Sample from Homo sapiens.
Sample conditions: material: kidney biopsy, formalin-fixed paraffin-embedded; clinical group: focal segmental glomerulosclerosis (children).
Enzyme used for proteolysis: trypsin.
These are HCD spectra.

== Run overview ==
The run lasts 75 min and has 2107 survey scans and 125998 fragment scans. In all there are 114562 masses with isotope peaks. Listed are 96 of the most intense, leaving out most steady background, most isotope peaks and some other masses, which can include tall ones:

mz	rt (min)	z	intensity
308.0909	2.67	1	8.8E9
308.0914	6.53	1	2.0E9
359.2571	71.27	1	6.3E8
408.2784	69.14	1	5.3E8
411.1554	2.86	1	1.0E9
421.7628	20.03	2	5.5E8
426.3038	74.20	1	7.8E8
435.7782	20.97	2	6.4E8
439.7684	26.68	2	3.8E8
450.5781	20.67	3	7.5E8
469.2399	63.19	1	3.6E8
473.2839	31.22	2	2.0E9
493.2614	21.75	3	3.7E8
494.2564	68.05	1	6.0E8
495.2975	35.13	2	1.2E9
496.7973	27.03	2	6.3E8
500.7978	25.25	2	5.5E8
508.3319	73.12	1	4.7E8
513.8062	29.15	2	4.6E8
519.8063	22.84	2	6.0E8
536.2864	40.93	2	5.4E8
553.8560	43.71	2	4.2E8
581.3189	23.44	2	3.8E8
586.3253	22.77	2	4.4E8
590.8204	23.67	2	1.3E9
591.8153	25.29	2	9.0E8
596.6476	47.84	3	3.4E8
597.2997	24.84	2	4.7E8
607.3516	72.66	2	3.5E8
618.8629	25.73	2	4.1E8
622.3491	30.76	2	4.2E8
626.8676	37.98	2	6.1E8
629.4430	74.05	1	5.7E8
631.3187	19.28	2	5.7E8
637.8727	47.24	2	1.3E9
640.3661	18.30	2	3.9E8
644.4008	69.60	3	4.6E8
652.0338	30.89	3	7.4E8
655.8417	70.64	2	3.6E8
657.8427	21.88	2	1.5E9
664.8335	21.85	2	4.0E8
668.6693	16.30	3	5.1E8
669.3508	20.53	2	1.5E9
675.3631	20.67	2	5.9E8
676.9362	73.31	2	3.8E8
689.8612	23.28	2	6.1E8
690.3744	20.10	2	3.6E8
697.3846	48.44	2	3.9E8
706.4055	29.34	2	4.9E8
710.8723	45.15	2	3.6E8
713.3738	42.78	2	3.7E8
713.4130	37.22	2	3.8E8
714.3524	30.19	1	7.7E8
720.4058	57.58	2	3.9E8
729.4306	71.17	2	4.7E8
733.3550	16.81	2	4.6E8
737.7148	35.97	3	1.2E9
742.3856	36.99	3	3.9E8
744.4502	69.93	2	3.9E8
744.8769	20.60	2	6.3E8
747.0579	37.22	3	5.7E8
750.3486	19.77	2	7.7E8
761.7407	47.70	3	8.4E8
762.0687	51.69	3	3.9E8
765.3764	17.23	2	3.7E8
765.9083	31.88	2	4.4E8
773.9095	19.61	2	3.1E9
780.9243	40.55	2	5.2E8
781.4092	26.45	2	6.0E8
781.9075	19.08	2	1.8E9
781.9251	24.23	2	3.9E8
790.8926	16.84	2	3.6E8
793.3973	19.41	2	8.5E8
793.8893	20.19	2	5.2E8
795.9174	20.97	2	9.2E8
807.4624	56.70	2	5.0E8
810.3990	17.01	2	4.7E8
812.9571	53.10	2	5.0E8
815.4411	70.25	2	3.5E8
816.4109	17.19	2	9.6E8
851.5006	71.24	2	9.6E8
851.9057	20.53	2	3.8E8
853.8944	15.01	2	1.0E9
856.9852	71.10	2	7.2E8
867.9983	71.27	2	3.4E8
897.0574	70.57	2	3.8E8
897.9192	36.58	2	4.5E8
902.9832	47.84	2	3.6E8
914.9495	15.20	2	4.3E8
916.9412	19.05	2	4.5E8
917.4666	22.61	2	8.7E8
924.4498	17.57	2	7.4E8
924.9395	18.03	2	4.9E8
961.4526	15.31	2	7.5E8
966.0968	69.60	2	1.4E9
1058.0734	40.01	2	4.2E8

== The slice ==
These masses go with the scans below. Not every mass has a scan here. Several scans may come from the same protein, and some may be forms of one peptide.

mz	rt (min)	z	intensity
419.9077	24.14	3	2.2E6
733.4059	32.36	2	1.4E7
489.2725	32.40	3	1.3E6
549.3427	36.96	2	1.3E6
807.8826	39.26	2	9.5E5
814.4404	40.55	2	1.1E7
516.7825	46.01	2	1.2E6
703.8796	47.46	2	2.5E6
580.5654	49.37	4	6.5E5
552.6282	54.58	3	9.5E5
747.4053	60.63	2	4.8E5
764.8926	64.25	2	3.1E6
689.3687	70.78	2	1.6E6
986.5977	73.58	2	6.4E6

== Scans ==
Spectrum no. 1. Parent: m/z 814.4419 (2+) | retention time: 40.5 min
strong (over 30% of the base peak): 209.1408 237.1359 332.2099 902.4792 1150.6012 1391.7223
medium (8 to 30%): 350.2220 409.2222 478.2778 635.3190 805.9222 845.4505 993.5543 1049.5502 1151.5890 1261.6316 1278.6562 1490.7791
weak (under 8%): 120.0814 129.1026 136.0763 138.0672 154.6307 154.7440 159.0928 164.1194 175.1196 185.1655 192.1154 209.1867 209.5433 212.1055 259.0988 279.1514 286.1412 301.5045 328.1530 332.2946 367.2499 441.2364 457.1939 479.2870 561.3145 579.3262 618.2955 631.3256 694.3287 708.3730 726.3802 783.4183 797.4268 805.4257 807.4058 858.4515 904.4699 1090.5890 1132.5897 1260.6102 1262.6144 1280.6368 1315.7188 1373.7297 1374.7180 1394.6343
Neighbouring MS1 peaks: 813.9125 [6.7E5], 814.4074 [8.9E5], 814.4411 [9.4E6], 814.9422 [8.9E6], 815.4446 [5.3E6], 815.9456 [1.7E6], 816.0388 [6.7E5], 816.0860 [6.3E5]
Plausible peptides:
1. HVLQTFGPIPEFSR (prob. 99%)
Source protein: Lambda-crystallin homolog (CRYL1, Q9Y2S2)
Matched peaks:
* 120.0814 = F immonium
* 175.1196 = y1+
* 209.1408 = a2+
* 237.1359 = b2+
* 332.2099 = b3-H2O+
* 350.2220 = b3+
* 409.2222 = y3+
* 478.2778 = b4+
* 561.3145 = b5-H2O+
* 579.3262 = b5+
* 618.2955 = y5-NH3+
* 631.3256 = y11-NH3++
* 635.3190 = y5+
* 708.3730 = b6-H2O+
* 783.4183 = b7+
* 805.4257 = precursor-H2O++
* 805.9222 = precursor-NH3++
* 845.4505 = y7+
* 902.4792 = y8+
* 993.5543 = b9+
* 1049.5502 = y9+
* 1090.5890 = b10+
* 1132.5897 = y10-H2O+
* 1150.6012 = y10+
* 1261.6316 = y11-NH3+
* 1278.6562 = y11+
* 1373.7297 = y12-H2O+
* 1374.7180 = y12-NH3+
* 1391.7223 = y12+

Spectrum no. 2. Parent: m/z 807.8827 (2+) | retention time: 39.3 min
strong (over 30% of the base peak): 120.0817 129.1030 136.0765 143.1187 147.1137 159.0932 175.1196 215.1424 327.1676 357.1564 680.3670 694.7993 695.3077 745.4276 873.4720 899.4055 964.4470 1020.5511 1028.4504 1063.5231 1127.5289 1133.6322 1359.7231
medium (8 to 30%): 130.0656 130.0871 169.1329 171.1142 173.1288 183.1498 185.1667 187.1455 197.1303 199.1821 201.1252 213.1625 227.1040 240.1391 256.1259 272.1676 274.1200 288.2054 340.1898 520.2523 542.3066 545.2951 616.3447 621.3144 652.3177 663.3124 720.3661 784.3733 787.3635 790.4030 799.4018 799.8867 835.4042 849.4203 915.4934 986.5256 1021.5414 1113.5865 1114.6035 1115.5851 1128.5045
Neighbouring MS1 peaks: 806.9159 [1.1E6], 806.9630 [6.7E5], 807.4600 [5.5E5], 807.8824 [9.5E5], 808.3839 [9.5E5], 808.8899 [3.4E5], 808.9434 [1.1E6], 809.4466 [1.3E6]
Plausible peptides:
1. WSTLVEDYGM[+15.9949]ELR (prob. 99%)
Source protein: 26S proteasome non-ATPase regulatory subunit 12 (PSMD12, O00232)
Matched peaks:
* 136.0765 = Y immonium
* 159.0932 = W immonium
* 175.1196 = y1+
* 274.1200 = b2+
* 288.2054 = y2+
* 357.1564 = b3-H2O+
* 621.3144 = y5+
* 784.3733 = y6+
* 835.4042 = y7-CH4SO+
* 899.4055 = y7+
* 964.4470 = y8-CH4SO+
* 1028.4504 = y8+
* 1127.5289 = y9+

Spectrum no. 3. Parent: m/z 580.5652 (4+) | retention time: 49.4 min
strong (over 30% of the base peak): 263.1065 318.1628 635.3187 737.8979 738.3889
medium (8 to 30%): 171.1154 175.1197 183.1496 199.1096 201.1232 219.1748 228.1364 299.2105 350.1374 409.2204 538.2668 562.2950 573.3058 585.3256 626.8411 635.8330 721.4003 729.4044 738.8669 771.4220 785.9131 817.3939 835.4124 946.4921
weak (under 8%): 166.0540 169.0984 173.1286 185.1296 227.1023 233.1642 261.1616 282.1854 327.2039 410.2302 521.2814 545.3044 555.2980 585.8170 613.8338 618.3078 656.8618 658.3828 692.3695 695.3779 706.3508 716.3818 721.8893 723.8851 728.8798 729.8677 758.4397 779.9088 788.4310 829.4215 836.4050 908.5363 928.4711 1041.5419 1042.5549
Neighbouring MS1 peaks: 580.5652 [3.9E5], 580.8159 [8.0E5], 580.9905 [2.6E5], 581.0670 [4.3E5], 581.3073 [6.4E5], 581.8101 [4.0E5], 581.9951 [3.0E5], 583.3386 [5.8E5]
Against scan 1, this peptide measures about 691.36 Da heavier. Shared peaks include scan 1's y1+, y3+ and y5+.
Plausible peptides:
1. YSEGIK[+14.0157]HVLQTFGPIPEFSR (prob. 65%)
2. YSE[+14.0157]GIKHVLQTFGPIPEFSR (prob. 25%)
3. anything else (prob. 10%)
The doubt is over which residue is modified.
Source protein: Lambda-crystallin homolog (CRYL1, Q9Y2S2)
Matched peaks under the best match:
* 175.1197 = y1+
* 318.1628 = y5++
* 409.2204 = y3+
* 521.2814 = b9++
* 538.2668 = y4+
* 585.3256 = b10++
* 626.8411 = b11-H2O++
* 635.3187 = y5+
* 635.8330 = b11++
* 692.3695 = b6+
* 728.8798 = b13-H2O++
* 737.8979 = b13++
* 829.4215 = b7+
* 928.4711 = b8+

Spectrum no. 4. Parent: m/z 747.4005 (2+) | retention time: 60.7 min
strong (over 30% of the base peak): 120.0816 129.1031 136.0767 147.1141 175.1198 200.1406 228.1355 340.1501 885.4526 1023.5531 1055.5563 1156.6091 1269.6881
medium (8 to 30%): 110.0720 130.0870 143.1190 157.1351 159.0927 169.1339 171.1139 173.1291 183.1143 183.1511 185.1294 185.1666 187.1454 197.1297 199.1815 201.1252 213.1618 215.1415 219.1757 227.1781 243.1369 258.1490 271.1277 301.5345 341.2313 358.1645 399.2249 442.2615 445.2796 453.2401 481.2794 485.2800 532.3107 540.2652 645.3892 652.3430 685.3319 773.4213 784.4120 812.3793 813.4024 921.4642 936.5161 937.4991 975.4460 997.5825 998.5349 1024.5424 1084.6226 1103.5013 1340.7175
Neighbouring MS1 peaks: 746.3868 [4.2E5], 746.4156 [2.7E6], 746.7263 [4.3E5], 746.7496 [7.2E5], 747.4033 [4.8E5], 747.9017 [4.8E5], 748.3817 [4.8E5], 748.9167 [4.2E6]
Plausible peptides:
1. [+27.9949]-LESLSYQLSGLQK (prob. 85%)
2. anything else (prob. 15%)
Source protein: Lamin-B2 (LMNB2, Q03252)
Matched peaks:
* 129.1031 = y1-H2O+
* 130.0870 = y1-NH3+
* 136.0767 = Y immonium
* 147.1141 = y1+
* 243.1369 = a2+
* 258.1490 = y2-NH3+
* 271.1277 = b2+
* 340.1501 = b3-H2O+
* 358.1645 = b3+
* 445.2796 = y4+
* 453.2401 = b4-H2O+
* 532.3107 = y5+
* 540.2652 = b5-H2O+
* 645.3892 = y6+
* 936.5161 = y8+
* 1023.5531 = y9+

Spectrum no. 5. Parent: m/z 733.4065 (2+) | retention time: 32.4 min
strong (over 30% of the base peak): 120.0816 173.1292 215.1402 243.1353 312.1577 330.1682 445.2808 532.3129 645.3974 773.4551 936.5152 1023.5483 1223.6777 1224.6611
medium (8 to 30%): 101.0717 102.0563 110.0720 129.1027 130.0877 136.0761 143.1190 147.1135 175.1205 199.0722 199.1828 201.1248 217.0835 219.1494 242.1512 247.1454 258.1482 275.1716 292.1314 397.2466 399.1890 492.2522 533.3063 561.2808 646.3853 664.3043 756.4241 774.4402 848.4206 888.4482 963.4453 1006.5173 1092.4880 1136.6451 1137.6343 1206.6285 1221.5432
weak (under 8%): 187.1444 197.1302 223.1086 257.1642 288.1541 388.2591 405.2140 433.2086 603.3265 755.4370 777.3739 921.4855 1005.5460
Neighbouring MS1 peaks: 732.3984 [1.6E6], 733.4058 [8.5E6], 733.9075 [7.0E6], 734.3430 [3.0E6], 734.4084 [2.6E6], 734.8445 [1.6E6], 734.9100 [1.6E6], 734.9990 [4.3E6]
Compared with scan 4, the neutral mass is about 27.99 Da lighter. The peaks in common include scan 4's y1+, y4+, y5+, y6+, y8+ and y9+. Shifted by that mass: that scan's b2+ to 243.1353, b3+ to 330.1682.
Plausible peptides:
1. LESLSYQLSGLQK (prob. 99%)
Source protein: Lamin-B2 (LMNB2, Q03252)
Matched peaks:
* 101.0717 = Q immonium
* 102.0563 = E immonium
* 129.1027 = y1-H2O+
* 130.0877 = y1-NH3+
* 136.0761 = Y immonium
* 147.1135 = y1+
* 173.1292 = int. SL-CO
* 199.0722 = int. ES-H2O
* 201.1248 = int. SL
* 215.1402 = a2+
* 217.0835 = int. ES
* 242.1512 = int. QL
* 243.1353 = b2+
* 257.1642 = y2-H2O+
* 258.1482 = y2-NH3+
* 275.1716 = y2+
* 292.1314 = int. YQ
* 312.1577 = b3-H2O+
* 330.1682 = b3+
* 388.2591 = y3+
* 405.2140 = int. YQL
* 445.2808 = y4+
* 492.2522 = int. LSYQ
* 532.3129 = y5+
* 603.3265 = y11-H2O++
* 645.3974 = y6+
* 755.4370 = y7-H2O+
* 756.4241 = y7-NH3+
* 773.4551 = y7+
* 936.5152 = y8+
* 1005.5460 = y9-H2O+
* 1006.5173 = y9-NH3+
* 1023.5483 = y9+
* 1136.6451 = y10+
* 1206.6285 = y11-NH3+
* 1223.6777 = y11+

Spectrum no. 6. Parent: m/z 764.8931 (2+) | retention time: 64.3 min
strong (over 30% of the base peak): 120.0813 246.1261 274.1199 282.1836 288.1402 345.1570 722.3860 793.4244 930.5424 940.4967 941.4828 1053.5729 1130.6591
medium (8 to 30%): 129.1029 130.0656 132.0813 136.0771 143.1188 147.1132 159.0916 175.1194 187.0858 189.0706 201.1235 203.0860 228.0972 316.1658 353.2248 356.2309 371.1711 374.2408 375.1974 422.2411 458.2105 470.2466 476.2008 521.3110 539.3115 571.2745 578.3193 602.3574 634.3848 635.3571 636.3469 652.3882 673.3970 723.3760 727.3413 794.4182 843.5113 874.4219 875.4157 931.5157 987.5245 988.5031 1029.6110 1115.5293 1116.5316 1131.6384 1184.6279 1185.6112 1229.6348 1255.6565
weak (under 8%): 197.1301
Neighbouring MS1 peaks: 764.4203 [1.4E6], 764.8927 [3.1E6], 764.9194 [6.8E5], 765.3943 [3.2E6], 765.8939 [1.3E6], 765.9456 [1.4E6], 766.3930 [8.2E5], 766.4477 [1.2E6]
Plausible peptides:
1. SWAMLFASGGFQVK (prob. 99%)
Source protein: Lambda-crystallin homolog (CRYL1, Q9Y2S2)
Matched peaks:
* 120.0813 = F immonium
* 129.1029 = y1-H2O+
* 147.1132 = y1+
* 159.0916 = W immonium
* 203.0860 = int. AM
* 246.1261 = a2+
* 274.1199 = b2+
* 345.1570 = b3+
* 356.2309 = y3-H2O+
* 374.2408 = y3+
* 476.2008 = b4+
* 521.3110 = y4+
* 571.2745 = b5-H2O+
* 635.3571 = y6+
* 722.3860 = y7+
* 793.4244 = y8+
* 940.4967 = y9+
* 1053.5729 = y10+
* 1184.6279 = y11+
* 1255.6565 = y12+

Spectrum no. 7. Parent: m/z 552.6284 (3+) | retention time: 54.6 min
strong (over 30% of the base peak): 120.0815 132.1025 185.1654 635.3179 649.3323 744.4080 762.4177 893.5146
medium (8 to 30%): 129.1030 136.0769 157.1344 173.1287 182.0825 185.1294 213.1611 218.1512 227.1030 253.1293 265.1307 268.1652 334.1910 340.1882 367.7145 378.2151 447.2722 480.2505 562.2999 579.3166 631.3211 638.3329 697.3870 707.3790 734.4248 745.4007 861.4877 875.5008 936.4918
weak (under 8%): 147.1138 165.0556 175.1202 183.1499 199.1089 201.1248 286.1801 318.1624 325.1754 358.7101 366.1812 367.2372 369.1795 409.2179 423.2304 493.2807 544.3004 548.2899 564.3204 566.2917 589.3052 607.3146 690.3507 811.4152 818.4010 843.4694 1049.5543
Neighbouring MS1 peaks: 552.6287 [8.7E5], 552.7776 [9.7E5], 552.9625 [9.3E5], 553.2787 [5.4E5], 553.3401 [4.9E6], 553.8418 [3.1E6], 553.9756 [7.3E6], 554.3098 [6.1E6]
Relative to scan 1, this peptide measures about 27.99 Da heavier. Recurring here: scan 1's y1+, y3+, y5+ and y9+. Moved by the same mass: that scan's b2+ to 265.1307, b3+ to 378.2151, b5+ to 607.3146, b7+ to 811.4152.
Plausible peptides:
1. [+27.9949]-HVLQTFGPIPEFSR (prob. 80%)
2. anything else (prob. 20%)
Source protein: Lambda-crystallin homolog (CRYL1, Q9Y2S2), if the peptide is right
Matched peaks:
* 120.0815 = F immonium
* 175.1202 = y1+
* 265.1307 = b2+
* 318.1624 = y5++
* 378.2151 = b3+
* 409.2179 = y3+
* 423.2304 = y7++
* 589.3052 = b5-H2O+
* 607.3146 = b5+
* 631.3211 = y11-NH3++
* 635.3179 = y5+
* 811.4152 = b7+
* 1049.5543 = y9+

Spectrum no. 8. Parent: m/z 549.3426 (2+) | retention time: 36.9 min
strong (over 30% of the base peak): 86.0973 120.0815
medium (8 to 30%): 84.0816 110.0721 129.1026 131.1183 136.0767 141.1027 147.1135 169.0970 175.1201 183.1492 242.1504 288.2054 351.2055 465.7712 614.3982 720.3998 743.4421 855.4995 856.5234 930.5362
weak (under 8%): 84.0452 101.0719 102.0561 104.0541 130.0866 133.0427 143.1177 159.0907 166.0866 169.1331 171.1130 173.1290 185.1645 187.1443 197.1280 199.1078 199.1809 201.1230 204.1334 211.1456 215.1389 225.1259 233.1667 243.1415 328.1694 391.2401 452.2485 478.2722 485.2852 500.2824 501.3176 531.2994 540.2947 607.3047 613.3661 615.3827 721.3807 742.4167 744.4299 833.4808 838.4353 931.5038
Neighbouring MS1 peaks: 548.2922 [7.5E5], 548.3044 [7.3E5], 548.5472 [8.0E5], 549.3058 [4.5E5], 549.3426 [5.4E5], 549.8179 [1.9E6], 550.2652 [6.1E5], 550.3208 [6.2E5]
Plausible peptides:
1. LQIEIGK[+27.9949]LR (prob. 90%)
Source protein: Lamin-B2 (LMNB2, Q03252)
Matched peaks:
* 84.0452 = E-H2O immonium
* 86.0973 = L/I immonium
* 101.0719 = Q immonium
* 102.0561 = E immonium
* 175.1201 = y1+
* 225.1259 = b2-NH3+
* 242.1504 = b2+
* 288.2054 = y2+
* 501.3176 = y4+
* 614.3982 = y5+
* 743.4421 = y6+
* 856.5234 = y7+

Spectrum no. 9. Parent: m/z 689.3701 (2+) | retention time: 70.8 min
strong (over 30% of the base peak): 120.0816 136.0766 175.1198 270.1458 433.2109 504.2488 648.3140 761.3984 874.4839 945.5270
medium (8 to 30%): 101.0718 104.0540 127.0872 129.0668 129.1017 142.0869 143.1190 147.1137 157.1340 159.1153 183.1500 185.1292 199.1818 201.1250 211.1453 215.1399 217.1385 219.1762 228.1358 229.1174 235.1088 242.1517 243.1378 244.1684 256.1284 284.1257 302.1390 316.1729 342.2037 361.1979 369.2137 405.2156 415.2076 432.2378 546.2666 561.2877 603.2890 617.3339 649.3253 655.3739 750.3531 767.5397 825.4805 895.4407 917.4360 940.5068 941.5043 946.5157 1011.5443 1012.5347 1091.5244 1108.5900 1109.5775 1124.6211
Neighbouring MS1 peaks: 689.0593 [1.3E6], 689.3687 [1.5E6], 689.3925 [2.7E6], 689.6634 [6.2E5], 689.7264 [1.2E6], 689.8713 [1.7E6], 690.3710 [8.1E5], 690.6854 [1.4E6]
Plausible peptides:
1. [+27.9949]-LQYAIISEAWR (prob. 90%)
Source protein: Lambda-crystallin homolog (CRYL1, Q9Y2S2)
Matched peaks:
* 101.0718 = Q immonium
* 136.0766 = Y immonium
* 142.0869 = b1+
* 157.1340 = int. AI-CO
* 175.1198 = y1+
* 185.1292 = int. AI
* 201.1250 = int. IS
* 235.1088 = int. YA
* 242.1517 = a2+
* 270.1458 = b2+
* 361.1979 = y2+
* 405.2156 = a3+
* 415.2076 = y3-NH3+
* 432.2378 = y3+
* 433.2109 = b3+
* 504.2488 = b4+
* 617.3339 = b5+
* 648.3140 = y5+
* 761.3984 = y6+
* 874.4839 = y7+
* 945.5270 = y8+
* 1108.5900 = y9+

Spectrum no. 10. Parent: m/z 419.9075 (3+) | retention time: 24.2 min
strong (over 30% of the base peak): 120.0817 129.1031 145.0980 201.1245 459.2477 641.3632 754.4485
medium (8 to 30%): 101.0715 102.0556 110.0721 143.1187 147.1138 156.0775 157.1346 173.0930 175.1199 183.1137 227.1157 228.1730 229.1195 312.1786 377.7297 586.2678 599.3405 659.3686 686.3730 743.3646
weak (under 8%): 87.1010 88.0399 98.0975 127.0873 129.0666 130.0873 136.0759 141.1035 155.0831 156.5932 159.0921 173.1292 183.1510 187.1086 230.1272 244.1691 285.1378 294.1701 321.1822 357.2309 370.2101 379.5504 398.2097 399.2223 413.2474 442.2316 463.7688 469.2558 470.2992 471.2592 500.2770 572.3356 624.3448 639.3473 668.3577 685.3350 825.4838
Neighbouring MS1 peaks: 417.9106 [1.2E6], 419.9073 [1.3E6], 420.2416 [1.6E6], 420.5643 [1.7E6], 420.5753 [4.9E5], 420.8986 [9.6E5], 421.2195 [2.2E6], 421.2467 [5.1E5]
Plausible peptides: no peptide assigned

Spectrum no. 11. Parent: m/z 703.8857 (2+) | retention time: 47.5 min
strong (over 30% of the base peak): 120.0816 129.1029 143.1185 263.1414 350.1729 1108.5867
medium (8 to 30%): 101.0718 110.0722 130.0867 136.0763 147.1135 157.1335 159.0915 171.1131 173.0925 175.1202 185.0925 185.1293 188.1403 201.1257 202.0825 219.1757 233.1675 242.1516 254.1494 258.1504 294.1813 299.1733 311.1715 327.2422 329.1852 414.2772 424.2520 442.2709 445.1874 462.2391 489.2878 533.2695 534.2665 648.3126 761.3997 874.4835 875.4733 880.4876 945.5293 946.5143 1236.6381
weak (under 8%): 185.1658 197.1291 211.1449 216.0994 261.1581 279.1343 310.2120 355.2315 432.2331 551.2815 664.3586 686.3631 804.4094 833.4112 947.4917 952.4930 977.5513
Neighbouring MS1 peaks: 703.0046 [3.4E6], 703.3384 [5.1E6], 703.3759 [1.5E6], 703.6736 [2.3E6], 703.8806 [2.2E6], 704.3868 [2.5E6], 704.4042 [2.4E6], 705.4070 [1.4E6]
Against scan 9, the neutral mass is about 29.03 Da heavier. The peaks in common include scan 9's y1+, y3+, y5+, y6+, y7+, y8+ and y9+. Shifted by that mass: that scan's b1+ to 171.1131, b2+ to 299.1733, b3+ to 462.2391, b4+ to 533.2695.
Plausible peptides:
1. [+57.0215]-LQYAIISEAWR (prob. 90%)
Source protein: Lambda-crystallin homolog (CRYL1, Q9Y2S2)
Matched peaks:
* 101.0718 = Q immonium
* 136.0763 = Y immonium
* 143.1185 = a1+
* 159.0915 = W immonium
* 171.1131 = b1+
* 175.1202 = y1+
* 299.1733 = b2+
* 432.2331 = y3+
* 462.2391 = b3+
* 533.2695 = b4+
* 648.3126 = y5+
* 761.3997 = y6+
* 874.4835 = y7+
* 945.5293 = y8+
* 1108.5867 = y9+
* 1236.6381 = y10+

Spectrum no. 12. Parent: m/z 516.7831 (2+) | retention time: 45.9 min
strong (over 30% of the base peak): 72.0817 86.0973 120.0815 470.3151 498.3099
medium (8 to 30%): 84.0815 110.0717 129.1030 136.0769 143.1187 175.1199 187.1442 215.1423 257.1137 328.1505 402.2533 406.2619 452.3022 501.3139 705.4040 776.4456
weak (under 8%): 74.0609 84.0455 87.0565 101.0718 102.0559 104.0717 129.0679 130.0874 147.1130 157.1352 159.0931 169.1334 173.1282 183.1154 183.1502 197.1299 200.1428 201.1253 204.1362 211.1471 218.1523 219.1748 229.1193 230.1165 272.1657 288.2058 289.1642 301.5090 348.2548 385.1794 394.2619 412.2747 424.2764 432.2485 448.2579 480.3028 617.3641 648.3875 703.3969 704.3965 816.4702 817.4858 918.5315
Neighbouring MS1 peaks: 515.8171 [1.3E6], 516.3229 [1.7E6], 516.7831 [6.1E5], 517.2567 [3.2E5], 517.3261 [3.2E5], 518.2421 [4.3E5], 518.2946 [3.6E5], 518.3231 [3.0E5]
Plausible peptides:
1. [+27.9949]-EVAGFVLNR (prob. 85%)
2. anything else (prob. 15%)
Source protein: Lambda-crystallin homolog (CRYL1, Q9Y2S2)
Matched peaks:
* 72.0817 = V immonium
* 84.0455 = E-H2O immonium
* 86.0973 = L/I immonium
* 87.0565 = N immonium
* 101.0718 = int. AG-CO
* 102.0559 = E immonium
* 120.0815 = F immonium
* 129.0679 = int. AG
* 175.1199 = y1+
* 229.1193 = a2+
* 257.1137 = b2+
* 289.1642 = y2+
* 328.1505 = b3+
* 385.1794 = b4+
* 402.2533 = y3+
* 501.3139 = y4+
* 648.3875 = y5+
* 705.4040 = y6+
* 776.4456 = y7+

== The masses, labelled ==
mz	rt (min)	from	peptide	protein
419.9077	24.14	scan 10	not assigned	-
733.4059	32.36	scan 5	LESLSYQLSGLQK	LMNB2
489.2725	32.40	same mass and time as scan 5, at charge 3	LESLSYQLSGLQK	LMNB2
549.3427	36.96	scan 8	LQIEIGK[+27.9949]LR	LMNB2
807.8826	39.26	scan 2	WSTLVEDYGM[+15.9949]ELR	PSMD12
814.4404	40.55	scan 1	HVLQTFGPIPEFSR	CRYL1
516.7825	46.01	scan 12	[+27.9949]-EVAGFVLNR	CRYL1
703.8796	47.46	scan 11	[+57.0215]-LQYAIISEAWR	CRYL1
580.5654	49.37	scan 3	YSEGIK[+14.0157]HVLQTFGPIPEFSR (site uncertain)	CRYL1
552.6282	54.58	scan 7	[+27.9949]-HVLQTFGPIPEFSR (uncertain)	CRYL1, if the peptide is right
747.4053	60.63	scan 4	[+27.9949]-LESLSYQLSGLQK	LMNB2
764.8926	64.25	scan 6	SWAMLFASGGFQVK	CRYL1
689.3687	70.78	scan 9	[+27.9949]-LQYAIISEAWR	CRYL1
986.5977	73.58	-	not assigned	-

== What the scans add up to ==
- Scans 1, 3, 6, 9, 11 and 12: 5 peptides of Lambda-crystallin homolog (CRYL1, Q9Y2S2). These scans cover residues 20-33, 189-208 and 255-274 of its 319 residues. Scan 7 may belong here too.
- Scans 4, 5 and 8: 2 peptides of Lamin-B2 (LMNB2, Q03252). These scans cover residues 117-125 and 314-326 of its 620 residues.